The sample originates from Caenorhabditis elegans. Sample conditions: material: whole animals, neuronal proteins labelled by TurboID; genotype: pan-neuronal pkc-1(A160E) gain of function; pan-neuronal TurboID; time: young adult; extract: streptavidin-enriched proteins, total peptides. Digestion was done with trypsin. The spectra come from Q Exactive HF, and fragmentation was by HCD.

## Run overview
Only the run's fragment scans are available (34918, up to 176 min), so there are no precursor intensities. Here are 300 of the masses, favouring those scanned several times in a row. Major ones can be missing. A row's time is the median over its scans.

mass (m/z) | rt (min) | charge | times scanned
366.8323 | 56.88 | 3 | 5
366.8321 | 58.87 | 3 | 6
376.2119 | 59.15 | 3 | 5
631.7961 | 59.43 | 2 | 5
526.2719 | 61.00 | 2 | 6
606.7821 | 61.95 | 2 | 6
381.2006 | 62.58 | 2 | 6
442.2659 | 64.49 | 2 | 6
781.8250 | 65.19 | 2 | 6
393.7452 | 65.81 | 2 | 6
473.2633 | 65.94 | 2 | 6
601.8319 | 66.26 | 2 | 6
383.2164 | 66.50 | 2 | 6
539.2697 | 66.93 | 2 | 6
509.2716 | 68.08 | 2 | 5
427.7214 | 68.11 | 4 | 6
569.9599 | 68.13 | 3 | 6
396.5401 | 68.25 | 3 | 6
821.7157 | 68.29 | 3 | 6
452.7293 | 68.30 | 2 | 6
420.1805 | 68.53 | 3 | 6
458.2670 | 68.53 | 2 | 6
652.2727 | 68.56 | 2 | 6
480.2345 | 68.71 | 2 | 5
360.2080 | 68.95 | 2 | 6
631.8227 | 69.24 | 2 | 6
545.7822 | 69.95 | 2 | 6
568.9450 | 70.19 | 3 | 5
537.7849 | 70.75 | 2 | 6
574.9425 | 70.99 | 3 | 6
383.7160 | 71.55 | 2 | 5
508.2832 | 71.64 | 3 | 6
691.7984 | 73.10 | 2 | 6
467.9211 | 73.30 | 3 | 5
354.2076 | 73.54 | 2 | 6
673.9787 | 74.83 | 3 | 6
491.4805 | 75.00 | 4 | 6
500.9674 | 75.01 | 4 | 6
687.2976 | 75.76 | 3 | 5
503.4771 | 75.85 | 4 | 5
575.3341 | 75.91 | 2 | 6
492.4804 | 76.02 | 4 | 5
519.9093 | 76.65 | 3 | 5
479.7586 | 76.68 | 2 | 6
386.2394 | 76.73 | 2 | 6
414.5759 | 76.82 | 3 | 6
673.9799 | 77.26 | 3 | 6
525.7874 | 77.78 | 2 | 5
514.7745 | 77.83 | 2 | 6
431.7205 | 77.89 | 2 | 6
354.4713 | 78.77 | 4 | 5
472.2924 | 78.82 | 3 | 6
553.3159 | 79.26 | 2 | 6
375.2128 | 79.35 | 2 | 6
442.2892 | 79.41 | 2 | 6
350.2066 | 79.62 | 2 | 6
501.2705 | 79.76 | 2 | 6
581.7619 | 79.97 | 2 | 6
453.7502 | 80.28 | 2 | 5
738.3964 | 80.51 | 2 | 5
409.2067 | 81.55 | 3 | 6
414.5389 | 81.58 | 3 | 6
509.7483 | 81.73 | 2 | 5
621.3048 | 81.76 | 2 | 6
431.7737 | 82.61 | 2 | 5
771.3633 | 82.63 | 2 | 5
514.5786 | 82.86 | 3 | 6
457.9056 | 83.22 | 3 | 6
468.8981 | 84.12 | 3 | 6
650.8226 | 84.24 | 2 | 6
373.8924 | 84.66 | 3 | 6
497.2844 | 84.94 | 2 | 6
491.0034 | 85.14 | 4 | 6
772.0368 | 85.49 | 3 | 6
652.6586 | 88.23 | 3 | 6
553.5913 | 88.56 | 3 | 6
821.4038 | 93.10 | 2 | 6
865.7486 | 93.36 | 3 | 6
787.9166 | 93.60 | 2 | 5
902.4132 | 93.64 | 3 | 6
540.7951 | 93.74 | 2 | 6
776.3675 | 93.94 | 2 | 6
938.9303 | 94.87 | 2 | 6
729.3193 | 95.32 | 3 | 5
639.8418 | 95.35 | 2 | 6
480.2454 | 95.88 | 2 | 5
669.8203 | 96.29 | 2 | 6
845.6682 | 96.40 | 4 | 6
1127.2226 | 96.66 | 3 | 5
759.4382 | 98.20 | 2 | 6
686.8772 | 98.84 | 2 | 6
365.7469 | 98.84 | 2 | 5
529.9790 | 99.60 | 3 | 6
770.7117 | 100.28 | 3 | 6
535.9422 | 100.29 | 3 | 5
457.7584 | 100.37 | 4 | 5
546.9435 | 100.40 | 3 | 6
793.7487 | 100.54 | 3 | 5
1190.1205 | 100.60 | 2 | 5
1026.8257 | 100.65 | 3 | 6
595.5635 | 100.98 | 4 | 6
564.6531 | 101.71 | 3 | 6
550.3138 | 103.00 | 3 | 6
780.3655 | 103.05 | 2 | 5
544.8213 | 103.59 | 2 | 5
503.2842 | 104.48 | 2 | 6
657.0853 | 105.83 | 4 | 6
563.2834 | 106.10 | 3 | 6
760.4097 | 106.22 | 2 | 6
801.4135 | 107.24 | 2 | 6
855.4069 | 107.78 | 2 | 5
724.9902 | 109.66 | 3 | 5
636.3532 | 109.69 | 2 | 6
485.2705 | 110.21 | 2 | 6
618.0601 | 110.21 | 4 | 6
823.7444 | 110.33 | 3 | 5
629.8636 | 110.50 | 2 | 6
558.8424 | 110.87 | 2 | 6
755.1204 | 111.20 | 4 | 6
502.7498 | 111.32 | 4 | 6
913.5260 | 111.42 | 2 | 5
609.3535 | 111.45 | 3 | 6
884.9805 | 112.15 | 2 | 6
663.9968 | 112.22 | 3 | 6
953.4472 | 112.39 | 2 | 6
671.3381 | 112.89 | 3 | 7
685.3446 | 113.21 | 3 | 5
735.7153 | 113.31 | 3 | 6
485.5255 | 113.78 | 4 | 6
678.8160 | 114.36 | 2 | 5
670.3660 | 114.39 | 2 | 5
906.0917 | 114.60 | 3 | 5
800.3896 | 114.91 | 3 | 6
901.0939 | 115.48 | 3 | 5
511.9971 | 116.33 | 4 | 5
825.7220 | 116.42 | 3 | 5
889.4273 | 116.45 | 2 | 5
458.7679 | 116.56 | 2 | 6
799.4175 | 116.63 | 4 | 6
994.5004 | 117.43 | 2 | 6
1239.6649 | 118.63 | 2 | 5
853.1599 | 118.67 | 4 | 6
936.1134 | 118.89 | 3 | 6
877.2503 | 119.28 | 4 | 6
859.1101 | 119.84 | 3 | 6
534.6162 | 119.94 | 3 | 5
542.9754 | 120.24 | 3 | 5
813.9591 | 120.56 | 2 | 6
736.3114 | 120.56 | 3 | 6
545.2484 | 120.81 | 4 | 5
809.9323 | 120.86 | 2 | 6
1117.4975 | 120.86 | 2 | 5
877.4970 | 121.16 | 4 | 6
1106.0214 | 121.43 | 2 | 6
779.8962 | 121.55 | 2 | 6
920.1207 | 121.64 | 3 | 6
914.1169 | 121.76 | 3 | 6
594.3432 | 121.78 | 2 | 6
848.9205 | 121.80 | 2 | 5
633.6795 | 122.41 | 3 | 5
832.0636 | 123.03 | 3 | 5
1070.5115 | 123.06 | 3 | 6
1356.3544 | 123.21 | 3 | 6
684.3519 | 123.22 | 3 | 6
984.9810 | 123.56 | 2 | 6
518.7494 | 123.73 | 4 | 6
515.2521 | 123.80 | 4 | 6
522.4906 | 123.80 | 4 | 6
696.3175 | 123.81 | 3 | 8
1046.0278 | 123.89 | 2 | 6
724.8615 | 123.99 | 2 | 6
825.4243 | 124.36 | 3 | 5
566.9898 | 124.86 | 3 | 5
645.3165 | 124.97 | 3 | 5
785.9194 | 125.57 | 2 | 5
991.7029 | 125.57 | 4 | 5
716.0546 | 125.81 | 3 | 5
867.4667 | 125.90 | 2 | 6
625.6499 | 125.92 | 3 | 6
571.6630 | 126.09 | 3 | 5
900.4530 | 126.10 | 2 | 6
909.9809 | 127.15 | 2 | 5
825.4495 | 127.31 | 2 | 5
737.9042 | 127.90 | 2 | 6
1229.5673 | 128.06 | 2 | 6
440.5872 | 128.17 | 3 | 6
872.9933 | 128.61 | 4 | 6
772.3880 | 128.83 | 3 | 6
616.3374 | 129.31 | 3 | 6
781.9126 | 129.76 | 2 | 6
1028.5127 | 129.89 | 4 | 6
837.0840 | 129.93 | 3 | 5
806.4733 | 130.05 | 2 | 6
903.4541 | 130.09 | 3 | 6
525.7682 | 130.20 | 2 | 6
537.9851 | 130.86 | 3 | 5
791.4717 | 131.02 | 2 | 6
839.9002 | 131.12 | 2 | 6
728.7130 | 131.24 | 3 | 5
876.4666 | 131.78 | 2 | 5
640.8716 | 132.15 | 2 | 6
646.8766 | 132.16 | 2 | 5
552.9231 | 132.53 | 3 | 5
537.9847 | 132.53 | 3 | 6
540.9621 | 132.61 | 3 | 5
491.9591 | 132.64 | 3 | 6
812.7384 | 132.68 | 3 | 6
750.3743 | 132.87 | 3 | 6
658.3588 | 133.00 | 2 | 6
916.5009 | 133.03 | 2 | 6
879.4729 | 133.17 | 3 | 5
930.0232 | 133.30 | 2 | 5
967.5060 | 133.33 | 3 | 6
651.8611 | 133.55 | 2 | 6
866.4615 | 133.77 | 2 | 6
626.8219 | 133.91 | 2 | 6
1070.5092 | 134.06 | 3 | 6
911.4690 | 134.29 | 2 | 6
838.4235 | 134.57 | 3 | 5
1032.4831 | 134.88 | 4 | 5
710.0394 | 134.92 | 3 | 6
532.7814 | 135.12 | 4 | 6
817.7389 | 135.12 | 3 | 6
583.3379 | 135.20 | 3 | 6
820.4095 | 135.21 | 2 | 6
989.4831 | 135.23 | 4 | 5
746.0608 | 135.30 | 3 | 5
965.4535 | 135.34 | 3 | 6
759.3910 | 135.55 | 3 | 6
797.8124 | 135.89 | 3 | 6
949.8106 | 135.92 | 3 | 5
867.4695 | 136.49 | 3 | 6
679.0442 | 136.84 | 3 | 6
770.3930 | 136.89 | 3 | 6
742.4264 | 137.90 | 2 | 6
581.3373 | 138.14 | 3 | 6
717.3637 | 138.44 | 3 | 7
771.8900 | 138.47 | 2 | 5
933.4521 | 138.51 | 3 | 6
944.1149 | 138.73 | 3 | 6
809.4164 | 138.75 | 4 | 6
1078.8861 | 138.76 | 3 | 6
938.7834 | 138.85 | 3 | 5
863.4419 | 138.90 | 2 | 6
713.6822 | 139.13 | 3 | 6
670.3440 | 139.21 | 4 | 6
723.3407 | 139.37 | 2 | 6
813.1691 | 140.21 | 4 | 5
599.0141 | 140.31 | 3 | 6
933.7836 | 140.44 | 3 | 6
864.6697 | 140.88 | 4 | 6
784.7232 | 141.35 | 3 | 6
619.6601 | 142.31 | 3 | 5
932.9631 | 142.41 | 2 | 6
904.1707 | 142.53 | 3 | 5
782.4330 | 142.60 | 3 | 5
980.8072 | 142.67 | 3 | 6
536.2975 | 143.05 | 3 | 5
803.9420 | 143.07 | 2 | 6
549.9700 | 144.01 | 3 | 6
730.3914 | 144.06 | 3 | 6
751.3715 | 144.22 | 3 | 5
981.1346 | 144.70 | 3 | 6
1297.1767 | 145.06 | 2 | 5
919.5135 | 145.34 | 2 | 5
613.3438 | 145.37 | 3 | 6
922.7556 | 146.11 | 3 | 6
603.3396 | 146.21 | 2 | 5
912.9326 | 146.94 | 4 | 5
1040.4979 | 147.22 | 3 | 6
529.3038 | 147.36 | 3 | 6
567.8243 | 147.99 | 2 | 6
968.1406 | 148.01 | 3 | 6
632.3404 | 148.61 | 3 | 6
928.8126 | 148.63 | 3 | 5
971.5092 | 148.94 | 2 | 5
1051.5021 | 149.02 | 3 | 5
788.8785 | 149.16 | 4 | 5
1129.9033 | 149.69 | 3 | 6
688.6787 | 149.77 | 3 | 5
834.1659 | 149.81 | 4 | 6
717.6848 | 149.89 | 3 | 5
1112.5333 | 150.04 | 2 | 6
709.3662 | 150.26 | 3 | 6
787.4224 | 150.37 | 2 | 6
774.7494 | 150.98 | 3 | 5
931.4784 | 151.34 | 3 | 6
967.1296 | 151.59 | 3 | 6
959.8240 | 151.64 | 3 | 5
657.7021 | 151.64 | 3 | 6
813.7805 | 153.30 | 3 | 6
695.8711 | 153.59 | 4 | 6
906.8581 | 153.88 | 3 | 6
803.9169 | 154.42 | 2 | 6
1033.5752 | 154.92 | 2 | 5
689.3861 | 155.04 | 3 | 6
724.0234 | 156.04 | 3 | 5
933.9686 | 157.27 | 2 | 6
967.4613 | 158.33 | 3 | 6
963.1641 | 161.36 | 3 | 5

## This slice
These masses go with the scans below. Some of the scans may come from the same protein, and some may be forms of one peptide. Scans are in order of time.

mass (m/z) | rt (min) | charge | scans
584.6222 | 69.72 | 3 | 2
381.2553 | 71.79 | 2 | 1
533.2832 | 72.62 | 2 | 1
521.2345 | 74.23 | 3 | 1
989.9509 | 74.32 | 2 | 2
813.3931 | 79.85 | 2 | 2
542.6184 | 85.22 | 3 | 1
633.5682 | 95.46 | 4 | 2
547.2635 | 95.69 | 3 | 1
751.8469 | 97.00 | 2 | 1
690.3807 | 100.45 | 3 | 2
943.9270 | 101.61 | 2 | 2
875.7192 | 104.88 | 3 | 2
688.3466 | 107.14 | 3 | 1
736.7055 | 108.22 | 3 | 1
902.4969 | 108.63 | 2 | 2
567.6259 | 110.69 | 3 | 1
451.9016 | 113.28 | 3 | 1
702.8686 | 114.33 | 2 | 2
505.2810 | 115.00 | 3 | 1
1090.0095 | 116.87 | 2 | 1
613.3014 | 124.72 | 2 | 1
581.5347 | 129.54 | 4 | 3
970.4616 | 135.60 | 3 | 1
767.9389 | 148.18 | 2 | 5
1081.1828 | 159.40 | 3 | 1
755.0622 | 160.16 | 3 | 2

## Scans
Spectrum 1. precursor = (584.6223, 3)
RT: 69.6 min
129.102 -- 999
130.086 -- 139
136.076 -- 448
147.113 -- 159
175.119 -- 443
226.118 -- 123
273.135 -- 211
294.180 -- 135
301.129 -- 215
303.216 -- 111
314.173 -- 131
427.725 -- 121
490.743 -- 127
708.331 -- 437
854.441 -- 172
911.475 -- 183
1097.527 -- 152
Annotated peaks: 129.102 = y1-H2O+, 130.086 = y1-NH3+, 136.076 = immonium Y, 147.113 = y1+, 294.180 = y2+, 427.725 = y7++, 708.331 = internal PQYATF, 854.441 = y7+, 1097.527 = y9+
Candidate peptides:
- KQNFHENPQYATFK | 90%

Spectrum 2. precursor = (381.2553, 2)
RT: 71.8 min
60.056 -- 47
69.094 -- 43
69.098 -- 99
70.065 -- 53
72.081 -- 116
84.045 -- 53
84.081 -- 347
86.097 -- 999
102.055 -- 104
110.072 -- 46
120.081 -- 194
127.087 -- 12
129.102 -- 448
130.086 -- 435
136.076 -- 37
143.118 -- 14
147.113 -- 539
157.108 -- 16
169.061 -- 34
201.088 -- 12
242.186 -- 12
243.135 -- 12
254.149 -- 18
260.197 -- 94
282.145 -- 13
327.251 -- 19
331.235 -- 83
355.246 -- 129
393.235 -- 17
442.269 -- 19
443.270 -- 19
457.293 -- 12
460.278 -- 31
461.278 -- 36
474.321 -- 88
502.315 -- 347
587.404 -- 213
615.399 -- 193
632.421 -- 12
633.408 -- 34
Annotated peaks: none
Candidate peptides: no confident match

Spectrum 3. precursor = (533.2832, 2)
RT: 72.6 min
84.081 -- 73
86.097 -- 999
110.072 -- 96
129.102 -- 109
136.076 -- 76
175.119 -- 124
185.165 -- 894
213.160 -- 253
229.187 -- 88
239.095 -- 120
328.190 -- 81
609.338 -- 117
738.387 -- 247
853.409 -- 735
Annotated peaks: 86.097 = immonium L/I, 136.076 = immonium Y, 175.119 = y1+, 185.165 = a2+, 213.160 = b2+, 328.190 = b3+, 609.338 = y5+, 738.387 = y6+, 853.409 = y7+
Candidate peptides:
- LVDEAVTYR | 99%

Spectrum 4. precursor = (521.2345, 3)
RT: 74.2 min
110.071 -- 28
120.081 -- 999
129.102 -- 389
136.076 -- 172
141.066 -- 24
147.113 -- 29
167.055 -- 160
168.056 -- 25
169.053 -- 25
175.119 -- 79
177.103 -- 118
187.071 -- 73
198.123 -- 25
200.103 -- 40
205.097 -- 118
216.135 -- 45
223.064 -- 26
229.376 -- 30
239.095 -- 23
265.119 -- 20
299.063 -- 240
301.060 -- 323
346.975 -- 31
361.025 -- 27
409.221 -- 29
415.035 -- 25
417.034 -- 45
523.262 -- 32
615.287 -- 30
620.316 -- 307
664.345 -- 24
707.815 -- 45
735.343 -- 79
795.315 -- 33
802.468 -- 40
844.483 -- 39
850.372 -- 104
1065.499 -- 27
Annotated peaks: 120.081 = immonium F, 136.076 = immonium Y, 175.119 = y1+, 177.103 = a2+, 187.071 = internal GE, 198.123 = internal SK-H2O, 205.097 = b2+, 216.135 = internal SK, 409.221 = y3+, 523.262 = y4+, 620.316 = y5+, 707.815 = y12++, 735.343 = y6+, 850.372 = y7+, 1065.499 = y9+
Candidate peptides:
- FGEYSKDDPNSFR | 99%

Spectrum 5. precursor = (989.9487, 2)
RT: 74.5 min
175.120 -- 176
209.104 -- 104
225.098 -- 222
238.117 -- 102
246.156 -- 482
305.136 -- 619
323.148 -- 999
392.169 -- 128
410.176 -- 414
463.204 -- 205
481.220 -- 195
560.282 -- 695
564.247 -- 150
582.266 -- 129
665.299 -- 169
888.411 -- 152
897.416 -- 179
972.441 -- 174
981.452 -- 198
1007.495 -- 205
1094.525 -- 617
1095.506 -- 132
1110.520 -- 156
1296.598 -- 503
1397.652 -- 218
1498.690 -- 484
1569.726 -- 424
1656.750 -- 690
Annotated peaks: none
Candidate peptides: unassigned

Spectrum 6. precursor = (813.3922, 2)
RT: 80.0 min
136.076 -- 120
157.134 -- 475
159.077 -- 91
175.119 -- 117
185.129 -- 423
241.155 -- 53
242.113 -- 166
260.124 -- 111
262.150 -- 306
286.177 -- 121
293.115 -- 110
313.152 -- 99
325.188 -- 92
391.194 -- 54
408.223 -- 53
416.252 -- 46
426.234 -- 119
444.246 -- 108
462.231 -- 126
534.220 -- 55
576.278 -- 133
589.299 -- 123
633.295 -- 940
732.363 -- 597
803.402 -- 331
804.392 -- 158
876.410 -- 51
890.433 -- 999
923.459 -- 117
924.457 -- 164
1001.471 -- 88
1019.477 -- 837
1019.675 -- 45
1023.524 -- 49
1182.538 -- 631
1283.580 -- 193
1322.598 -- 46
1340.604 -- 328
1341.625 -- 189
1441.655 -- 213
Annotated peaks: none
Candidate peptides: no peptide assigned

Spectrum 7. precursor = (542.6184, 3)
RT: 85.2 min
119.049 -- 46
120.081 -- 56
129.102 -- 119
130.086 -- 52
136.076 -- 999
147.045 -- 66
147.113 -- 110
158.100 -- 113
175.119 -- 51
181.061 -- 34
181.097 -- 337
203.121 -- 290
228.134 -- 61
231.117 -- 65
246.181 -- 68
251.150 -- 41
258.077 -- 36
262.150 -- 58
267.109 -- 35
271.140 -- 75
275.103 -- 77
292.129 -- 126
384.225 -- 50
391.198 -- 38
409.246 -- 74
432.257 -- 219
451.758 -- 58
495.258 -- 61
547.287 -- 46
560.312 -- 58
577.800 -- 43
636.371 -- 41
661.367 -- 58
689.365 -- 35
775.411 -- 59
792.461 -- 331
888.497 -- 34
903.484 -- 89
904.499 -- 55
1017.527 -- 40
Annotated peaks: 175.119 = y1+, 203.121 = a2+, 231.117 = b2+, 262.150 = y2+, 432.257 = y4+, 560.312 = y5+, 577.800 = y10++, 661.367 = y6+, 689.365 = y12-H2O++, 775.411 = y7+, 888.497 = y8+, 1017.527 = y9+
Candidate peptides:
- MVQLHELNTQGISR | 99%

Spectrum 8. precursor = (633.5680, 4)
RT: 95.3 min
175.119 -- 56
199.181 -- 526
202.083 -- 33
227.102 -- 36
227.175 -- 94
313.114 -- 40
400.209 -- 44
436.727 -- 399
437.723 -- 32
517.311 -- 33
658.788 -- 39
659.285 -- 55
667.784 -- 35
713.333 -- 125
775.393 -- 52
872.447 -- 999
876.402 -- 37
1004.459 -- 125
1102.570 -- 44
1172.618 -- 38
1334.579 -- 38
Annotated peaks: 175.119 = y1+, 199.181 = a2+, 202.083 = internal NS, 227.102 = internal PE, 227.175 = b2+, 400.209 = internal GWR, 436.727 = y7++, 517.311 = y4+, 775.393 = y6+, 872.447 = y7+, 1102.570 = b9+
Candidate peptides:
- LIGWRPTDYQENSVPEEVKDR | 90%

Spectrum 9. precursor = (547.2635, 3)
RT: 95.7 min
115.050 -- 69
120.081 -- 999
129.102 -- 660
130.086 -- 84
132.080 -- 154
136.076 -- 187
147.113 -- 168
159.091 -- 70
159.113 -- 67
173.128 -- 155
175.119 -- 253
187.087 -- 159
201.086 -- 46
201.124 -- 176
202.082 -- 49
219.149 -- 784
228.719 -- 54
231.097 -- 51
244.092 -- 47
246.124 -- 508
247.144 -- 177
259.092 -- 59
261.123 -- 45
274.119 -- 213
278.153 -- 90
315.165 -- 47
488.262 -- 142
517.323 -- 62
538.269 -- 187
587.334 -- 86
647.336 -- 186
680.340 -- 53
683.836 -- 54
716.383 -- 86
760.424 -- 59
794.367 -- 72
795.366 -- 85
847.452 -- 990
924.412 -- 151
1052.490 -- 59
Annotated peaks: 129.102 = y1-H2O+, 130.086 = y1-NH3+, 136.076 = immonium Y, 147.113 = y1+, 159.091 = immonium W, 246.124 = a2+, 274.119 = b2+, 278.153 = y2+, 315.165 = internal NSI, 538.269 = y4+, 680.340 = y6+, 683.836 = y12++, 795.366 = y7+, 924.412 = y8+
Candidate peptides:
- SWNSIKEDAAPYMK | 99%

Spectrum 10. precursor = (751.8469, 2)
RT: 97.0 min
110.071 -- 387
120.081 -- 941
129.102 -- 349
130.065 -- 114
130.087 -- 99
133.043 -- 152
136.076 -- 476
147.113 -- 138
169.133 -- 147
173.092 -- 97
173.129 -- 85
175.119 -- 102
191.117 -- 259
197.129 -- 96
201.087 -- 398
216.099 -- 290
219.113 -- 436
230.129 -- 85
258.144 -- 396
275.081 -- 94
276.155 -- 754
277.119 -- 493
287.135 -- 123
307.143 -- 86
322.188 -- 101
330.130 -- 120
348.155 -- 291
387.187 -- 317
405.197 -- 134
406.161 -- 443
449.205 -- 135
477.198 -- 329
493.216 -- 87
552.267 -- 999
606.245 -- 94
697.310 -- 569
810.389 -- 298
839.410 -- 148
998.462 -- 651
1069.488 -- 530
Annotated peaks: 120.081 = immonium F, 133.043 = immonium C(cam), 175.119 = y1+, 191.117 = a2+, 219.113 = b2+, 287.135 = internal ASQ, 493.216 = y4+, 697.310 = y6+, 810.389 = y7+, 998.462 = y9+, 1069.488 = y10+
Candidate peptides:
- FASQAGMIGFGTC(+57.02)R | 99%

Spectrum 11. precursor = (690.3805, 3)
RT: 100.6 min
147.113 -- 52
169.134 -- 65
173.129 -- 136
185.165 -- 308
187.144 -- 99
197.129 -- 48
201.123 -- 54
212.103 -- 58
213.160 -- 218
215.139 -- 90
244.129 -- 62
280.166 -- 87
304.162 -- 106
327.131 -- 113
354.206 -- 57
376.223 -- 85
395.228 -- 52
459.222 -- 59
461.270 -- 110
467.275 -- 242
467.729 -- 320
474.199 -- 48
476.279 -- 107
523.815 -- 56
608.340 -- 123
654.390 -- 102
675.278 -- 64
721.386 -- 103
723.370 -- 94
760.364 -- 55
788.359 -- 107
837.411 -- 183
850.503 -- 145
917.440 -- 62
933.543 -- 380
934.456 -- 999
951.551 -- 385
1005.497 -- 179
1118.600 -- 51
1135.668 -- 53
Annotated peaks: 147.113 = y1+, 169.134 = internal PV-CO, 173.129 = internal VT-CO, 185.165 = a2+, 187.144 = internal TL-CO, 197.129 = internal PV, 201.123 = internal VT, 212.103 = internal PN, 213.160 = b2+, 215.139 = internal TL, 244.129 = internal DK, 327.131 = internal PND, 376.223 = b7++, 395.228 = internal PTPV, 459.222 = y8-NH3++, 461.270 = y4+, 467.275 = b9-H2O++, 467.729 = y8++, 474.199 = internal PNDF, 476.279 = b9++, 523.815 = b10-H2O++, 608.340 = y5+, 654.390 = b6+, 675.278 = internal PNDFSN, 723.370 = y6+, 837.411 = y7+, 850.503 = b8+, 917.440 = y8-NH3+, 933.543 = b9-H2O+, 934.456 = y8+, 951.551 = b9+, 1005.497 = y9+, 1118.600 = y10+, 1135.668 = b11+
Candidate peptides:
- LVDKPTPVTLAPNDFSNIK | 99%

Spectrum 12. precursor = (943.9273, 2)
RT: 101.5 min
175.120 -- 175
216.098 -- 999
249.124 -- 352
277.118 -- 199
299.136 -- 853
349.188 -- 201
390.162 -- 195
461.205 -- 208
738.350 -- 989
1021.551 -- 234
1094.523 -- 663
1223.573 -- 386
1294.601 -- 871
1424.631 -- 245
Annotated peaks: 216.098 = b2+, 249.124 = internal TF, 277.118 = internal FE, 299.136 = b3-H2O+, 349.188 = y3+, 461.205 = y4-NH3+, 738.350 = y6+, 1094.523 = y10+, 1223.573 = y11+, 1294.601 = y12+
Candidate peptides:
- NTTFEAEGGELPYEAMK | 90%

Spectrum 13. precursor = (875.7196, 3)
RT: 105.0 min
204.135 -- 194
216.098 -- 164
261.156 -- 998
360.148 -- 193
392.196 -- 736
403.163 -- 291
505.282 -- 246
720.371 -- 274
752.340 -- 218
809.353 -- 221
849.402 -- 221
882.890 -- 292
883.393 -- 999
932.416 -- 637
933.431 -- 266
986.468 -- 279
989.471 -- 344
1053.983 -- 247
Annotated peaks: 204.135 = y2+, 216.098 = internal NT, 261.156 = y3+, 360.148 = b4+, 392.196 = y4+, 403.163 = internal C(+57.02)EL, 505.282 = y5+, 720.371 = y7+, 809.353 = y14++, 849.402 = y8+, 882.890 = y15++, 932.416 = y16++, 986.468 = y9+
Candidate peptides:
- GSNTC(+57.02)ELVFDNC(+57.02)EIHESQIMGGK | 99%

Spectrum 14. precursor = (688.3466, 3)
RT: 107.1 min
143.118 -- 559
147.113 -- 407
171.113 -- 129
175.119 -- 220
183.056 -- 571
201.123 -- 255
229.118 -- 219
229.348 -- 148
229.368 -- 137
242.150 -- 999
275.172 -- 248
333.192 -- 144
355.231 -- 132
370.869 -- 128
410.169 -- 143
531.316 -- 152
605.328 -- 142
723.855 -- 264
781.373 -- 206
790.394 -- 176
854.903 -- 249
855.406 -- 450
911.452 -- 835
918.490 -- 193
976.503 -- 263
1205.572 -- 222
Annotated peaks: 147.113 = y1+, 201.123 = y2-NH3+, 242.150 = b2+, 275.172 = y3+, 355.231 = b3+, 723.855 = y14++, 781.373 = y15++, 790.394 = y8+, 854.903 = y16++, 855.406 = y16++ iso1, 911.452 = y17++, 918.490 = y9+
Candidate peptides:
- IQLFDGDDQLKGELTDGAK | 90%

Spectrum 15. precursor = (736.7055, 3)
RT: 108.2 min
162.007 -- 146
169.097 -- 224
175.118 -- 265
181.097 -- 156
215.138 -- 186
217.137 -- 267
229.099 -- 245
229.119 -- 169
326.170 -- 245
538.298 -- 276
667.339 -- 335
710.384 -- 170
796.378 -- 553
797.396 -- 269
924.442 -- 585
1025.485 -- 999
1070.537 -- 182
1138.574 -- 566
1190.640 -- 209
Annotated peaks: 175.118 = y1+, 215.138 = a2+, 229.119 = internal DL, 538.298 = y4+, 667.339 = y5+, 796.378 = y6+, 924.442 = y7+, 1025.485 = y8+, 1070.537 = b10+, 1138.574 = y9+
Candidate peptides:
- ELKDLGADEVITQEELYSR | 90%

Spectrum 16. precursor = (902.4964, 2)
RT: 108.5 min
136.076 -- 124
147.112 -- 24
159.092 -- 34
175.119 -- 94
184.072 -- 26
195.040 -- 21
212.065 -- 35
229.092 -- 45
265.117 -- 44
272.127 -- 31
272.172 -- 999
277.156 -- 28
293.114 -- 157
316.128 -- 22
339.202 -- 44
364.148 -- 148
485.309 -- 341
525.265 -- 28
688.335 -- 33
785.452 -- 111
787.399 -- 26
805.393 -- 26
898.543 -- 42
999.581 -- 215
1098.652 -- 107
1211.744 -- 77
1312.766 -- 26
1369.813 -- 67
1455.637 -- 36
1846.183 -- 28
Annotated peaks: 136.076 = immonium Y, 147.112 = y1+, 265.117 = a2+, 272.127 = internal EAA, 293.114 = b2+, 339.202 = internal VPAA, 364.148 = b3+, 485.309 = y5+, 688.335 = b7-H2O+, 785.452 = y8+, 787.399 = b8-H2O+, 805.393 = b8+, 898.543 = y9+, 999.581 = y10+, 1098.652 = y11+, 1211.744 = y12+, 1312.766 = y13+, 1369.813 = y14+
Candidate peptides:
- YEAAGTLVTLSNVPAAVK | 99%

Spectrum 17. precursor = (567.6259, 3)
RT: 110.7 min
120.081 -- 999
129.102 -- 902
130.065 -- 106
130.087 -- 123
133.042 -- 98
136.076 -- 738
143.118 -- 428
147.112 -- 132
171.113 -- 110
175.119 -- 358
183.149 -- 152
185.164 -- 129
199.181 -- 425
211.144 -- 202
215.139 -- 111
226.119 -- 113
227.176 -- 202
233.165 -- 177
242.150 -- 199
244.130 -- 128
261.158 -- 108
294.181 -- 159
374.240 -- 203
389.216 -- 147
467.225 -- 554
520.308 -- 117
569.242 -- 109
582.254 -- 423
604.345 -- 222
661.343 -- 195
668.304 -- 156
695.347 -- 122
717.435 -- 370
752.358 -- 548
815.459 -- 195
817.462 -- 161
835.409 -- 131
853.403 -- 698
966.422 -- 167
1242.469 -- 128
Annotated peaks: 136.076 = immonium Y, 143.118 = internal GL-CO, 171.113 = internal GL, 175.119 = y1+, 226.119 = b3-NH3+, 467.225 = y3+, 582.254 = y4+, 604.345 = b6+, 717.435 = b7+, 752.358 = y6+, 853.403 = y7+
Candidate peptides:
- GKGVYVLMTGLDYER | 98%

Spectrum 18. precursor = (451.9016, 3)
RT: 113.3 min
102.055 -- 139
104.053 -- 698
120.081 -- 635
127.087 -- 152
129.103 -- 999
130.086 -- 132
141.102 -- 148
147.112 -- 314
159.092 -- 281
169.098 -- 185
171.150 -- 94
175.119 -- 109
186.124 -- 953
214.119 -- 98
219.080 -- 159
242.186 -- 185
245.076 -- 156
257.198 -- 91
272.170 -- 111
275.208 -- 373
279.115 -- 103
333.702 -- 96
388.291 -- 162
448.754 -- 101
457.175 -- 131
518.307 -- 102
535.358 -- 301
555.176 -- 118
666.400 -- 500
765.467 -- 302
Annotated peaks: 102.055 = immonium E, 104.053 = immonium M, 120.081 = immonium F, 129.103 = y1-H2O+, 130.086 = y1-NH3+, 147.112 = y1+, 186.124 = a2+, 214.119 = b2+, 242.186 = internal LK, 245.076 = internal ED, 257.198 = y2-H2O+, 275.208 = y2+, 279.115 = internal MF, 333.702 = y5++, 388.291 = y3+, 448.754 = y7++, 535.358 = y4+, 666.400 = y5+, 765.467 = y6+
Candidate peptides:
- NVEDMVMFLKK | 99%

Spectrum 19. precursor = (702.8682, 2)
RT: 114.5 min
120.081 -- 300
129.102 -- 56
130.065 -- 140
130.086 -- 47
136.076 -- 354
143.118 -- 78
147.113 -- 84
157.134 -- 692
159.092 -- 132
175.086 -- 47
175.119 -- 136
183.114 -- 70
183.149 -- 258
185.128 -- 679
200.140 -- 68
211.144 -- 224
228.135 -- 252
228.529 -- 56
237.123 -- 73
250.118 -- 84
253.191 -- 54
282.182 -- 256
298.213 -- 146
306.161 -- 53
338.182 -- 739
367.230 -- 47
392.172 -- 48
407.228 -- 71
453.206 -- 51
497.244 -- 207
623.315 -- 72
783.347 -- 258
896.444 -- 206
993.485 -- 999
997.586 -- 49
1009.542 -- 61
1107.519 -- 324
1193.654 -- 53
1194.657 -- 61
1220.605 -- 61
Annotated peaks: 136.076 = immonium Y, 157.134 = a2+, 175.119 = y1+, 183.149 = internal PL-CO, 185.128 = b2+, 200.140 = internal LN-CO, 211.144 = internal PL, 228.135 = internal LN, 298.213 = b3+, 338.182 = y2+, 392.172 = y6++, 453.206 = y3+, 497.244 = y8++, 623.315 = y5+, 783.347 = y6+, 896.444 = y7+, 993.485 = y8+, 1107.519 = y9+, 1220.605 = y10+
Candidate peptides:
- AILNPLC(+57.02)AVDYR | 99%

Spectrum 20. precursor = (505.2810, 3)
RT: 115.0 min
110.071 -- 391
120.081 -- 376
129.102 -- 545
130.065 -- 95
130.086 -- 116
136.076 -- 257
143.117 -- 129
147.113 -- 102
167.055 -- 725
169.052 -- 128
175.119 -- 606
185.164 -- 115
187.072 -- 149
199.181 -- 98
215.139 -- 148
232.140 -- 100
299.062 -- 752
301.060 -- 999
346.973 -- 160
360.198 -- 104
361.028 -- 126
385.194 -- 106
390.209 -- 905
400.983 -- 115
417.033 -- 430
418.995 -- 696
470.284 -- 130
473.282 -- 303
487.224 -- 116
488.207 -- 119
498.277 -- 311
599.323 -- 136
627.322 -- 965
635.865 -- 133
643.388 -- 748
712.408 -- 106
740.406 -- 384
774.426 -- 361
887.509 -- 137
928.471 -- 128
Annotated peaks: 175.119 = y1+, 232.140 = y2+, 360.198 = y3+, 385.194 = b4+, 470.284 = a5+, 473.282 = y4+, 498.277 = b5+, 599.323 = a6+, 627.322 = b6+, 643.388 = y6+, 712.408 = a7+, 740.406 = b7+, 774.426 = y7+, 887.509 = y8+, 928.471 = b9+
Candidate peptides:
- RGGNLEIMGLLQGR | 99%

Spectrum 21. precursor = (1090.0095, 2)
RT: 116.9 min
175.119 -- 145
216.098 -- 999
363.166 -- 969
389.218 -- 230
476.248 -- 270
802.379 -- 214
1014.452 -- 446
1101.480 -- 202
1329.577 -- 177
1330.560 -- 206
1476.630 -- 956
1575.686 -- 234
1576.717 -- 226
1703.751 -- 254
Annotated peaks: 175.119 = y1+, 216.098 = b2+, 363.166 = b3+, 389.218 = internal QFL, 476.248 = b4+, 802.379 = y6+, 1014.452 = y8+, 1101.480 = y9+, 1329.577 = y11+, 1476.630 = y12+, 1575.686 = y13+, 1703.751 = y14+
Candidate peptides:
- SQFLQVFNNSPDETAYYR | 99%

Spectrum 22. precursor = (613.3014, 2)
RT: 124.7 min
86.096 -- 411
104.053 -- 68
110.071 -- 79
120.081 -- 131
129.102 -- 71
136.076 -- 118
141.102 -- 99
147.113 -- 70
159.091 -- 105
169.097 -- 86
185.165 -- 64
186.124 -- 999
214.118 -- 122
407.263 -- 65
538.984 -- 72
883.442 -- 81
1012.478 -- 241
Relative to scan 18, the neutral mass is about 128.09 Da lighter. The peaks in common include that scan's b2+ and y1+. Shifted by that mass: scan 18's y4+ to 407.263 (y3+ here).
Annotated peaks: 86.096 = immonium L/I, 104.053 = immonium M, 120.081 = immonium F, 129.102 = y1-H2O+, 147.113 = y1+, 186.124 = a2+, 214.118 = b2+, 407.263 = y3+, 883.442 = y7+, 1012.478 = y8+
Candidate peptides:
- NVEDMVMFLK | 90%

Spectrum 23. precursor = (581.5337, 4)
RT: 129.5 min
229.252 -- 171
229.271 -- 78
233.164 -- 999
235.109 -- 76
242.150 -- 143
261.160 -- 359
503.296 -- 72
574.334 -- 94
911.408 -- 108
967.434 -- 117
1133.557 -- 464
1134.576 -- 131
Annotated peaks: 233.164 = a2+, 242.150 = internal LQ, 261.160 = b2+, 503.296 = y4+, 574.334 = y5+, 911.408 = y16++, 1133.557 = y10+
Candidate peptides:
- LFLQDFMTGHPEDAFAAERK | 90%

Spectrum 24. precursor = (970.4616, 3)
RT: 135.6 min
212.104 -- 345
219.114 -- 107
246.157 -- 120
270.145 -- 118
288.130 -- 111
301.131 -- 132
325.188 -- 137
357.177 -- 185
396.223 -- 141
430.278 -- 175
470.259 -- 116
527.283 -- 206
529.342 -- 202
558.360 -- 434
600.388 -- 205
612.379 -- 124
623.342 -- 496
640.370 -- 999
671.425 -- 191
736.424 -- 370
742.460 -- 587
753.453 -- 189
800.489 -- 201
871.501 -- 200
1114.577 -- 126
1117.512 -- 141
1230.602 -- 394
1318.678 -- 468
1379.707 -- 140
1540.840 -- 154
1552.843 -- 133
Annotated peaks: 246.157 = y2+, 288.130 = b2+, 325.188 = internal PNI, 396.223 = internal PNIA, 430.278 = y4+, 529.342 = y5+, 600.388 = y6+, 671.425 = y7+, 742.460 = y8+, 871.501 = y9+, 1114.577 = y11+, 1318.678 = y13+
Candidate peptides:
- TWADMATQQPNIAYGFDQEAAAVAIAR | 90%

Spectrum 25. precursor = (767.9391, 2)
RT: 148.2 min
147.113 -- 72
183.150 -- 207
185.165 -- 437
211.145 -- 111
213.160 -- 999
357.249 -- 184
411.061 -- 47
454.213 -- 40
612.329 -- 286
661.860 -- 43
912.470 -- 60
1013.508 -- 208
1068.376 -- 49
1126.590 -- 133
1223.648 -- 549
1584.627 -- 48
Annotated peaks: 147.113 = y1+, 183.150 = internal PL-CO, 185.165 = a2+, 211.145 = internal PL, 213.160 = b2+, 357.249 = y3+, 612.329 = y10++, 661.860 = y11++, 912.470 = y7+, 1013.508 = y8+, 1126.590 = y9+, 1223.648 = y10+
Candidate peptides:
- LVVPLTC(+57.02)FFTPLK | 99%

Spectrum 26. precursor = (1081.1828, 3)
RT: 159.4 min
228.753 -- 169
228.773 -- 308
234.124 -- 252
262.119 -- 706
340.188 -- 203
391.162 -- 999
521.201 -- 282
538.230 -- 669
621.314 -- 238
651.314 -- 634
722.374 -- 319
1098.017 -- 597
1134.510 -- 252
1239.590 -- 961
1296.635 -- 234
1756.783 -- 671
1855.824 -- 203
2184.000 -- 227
Annotated peaks: 234.124 = a2+, 262.119 = b2+, 340.188 = internal PEL, 391.162 = b3+, 521.201 = b4-NH3+, 538.230 = b4+, 621.314 = y5+, 651.314 = b5+, 1098.017 = y18++, 1756.783 = y14+
Candidate peptides:
- NFEFLIPDAPELVTEYLEQEQDASC(+57.02)KR | 90%

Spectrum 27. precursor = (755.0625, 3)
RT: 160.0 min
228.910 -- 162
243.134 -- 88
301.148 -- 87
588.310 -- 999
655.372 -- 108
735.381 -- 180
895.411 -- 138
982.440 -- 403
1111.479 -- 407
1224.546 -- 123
Annotated peaks: 243.134 = internal LE, 301.148 = b4+, 588.310 = y6+, 655.372 = b8+, 735.381 = y7+, 895.411 = y8+, 982.440 = y9+, 1111.479 = y10+, 1224.546 = y11+
Candidate peptides:
- ATGAALAVAVTLLESC(+57.02)FPSTGAR | 90%

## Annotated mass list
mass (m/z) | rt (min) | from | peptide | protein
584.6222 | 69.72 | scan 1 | KQNFHENPQYATFK | sec-23
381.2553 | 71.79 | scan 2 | unknown | -
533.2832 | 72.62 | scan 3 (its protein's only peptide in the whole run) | LVDEAVTYR | ndx-1 (rests on one peptide)
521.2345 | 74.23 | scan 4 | FGEYSKDDPNSFR | sec-23
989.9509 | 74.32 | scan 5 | unknown | -
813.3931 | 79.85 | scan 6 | unknown | -
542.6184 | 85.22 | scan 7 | MVQLHELNTQGISR | sec-23
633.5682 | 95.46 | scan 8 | LIGWRPTDYQENSVPEEVKDR | nkb-1
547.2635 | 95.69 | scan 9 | SWNSIKEDAAPYMK | sec-23
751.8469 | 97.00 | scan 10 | FASQAGMIGFGTC(+57.02)R | unc-87
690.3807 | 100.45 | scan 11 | LVDKPTPVTLAPNDFSNIK | copb-1
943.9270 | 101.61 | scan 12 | NTTFEAEGGELPYEAMK | unc-87
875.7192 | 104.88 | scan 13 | GSNTC(+57.02)ELVFDNC(+57.02)EIHESQIMGGK | ivd-1
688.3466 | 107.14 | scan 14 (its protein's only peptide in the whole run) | IQLFDGDDQLKGELTDGAK | tbcb-1 (rests on one peptide)
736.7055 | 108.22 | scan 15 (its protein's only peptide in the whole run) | ELKDLGADEVITQEELYSR | W09H1.5 (rests on one peptide)
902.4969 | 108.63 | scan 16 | YEAAGTLVTLSNVPAAVK | copb-1
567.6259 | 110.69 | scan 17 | GKGVYVLMTGLDYER | ivd-1
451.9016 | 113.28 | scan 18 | NVEDMVMFLKK | copb-1
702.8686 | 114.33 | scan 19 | AILNPLC(+57.02)AVDYR | sec-23
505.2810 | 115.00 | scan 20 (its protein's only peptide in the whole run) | RGGNLEIMGLLQGR | csn-5 (rests on one peptide)
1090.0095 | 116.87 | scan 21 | SQFLQVFNNSPDETAYYR | sec-23
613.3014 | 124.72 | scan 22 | NVEDMVMFLK | copb-1
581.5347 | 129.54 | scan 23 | LFLQDFMTGHPEDAFAAERK | C07D8.6
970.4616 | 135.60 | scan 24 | TWADMATQQPNIAYGFDQEAAAVAIAR | sec-23
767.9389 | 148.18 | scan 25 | LVVPLTC(+57.02)FFTPLK | sec-23
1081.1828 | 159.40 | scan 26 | NFEFLIPDAPELVTEYLEQEQDASC(+57.02)KR | copb-1
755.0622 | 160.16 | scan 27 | ATGAALAVAVTLLESC(+57.02)FPSTGAR | sec-23

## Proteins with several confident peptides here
- Scans 1, 4, 7, 9, 19, 21, 24, 25 and 27: 9 peptides of Protein transport protein SEC23 (sec-23, Q9U2Z1). These scans cover residues 34-46, 72-83, 176-189, 320-342, 369-382, 559-585, 615-627, 645-662 and 727-740 of its 821 residues.
- Scans 10 and 12: 2 peptides of Protein unc-87 (unc-87, P37806). These scans cover residues 481-511 of its 565 residues.
- Scans 11, 16, 18, 22 and 26: 5 peptides of Coatomer subunit beta (copb-1, Q9TYL9). These scans cover residues 166-192, 263-280, 353-363 and 777-795 of its 971 residues.
- Scans 13 and 17: 2 peptides of Isovaleryl-CoA dehydrogenase, mitochondrial (ivd-1, G5EEH6). These scans cover residues 242-279 of its 419 residues.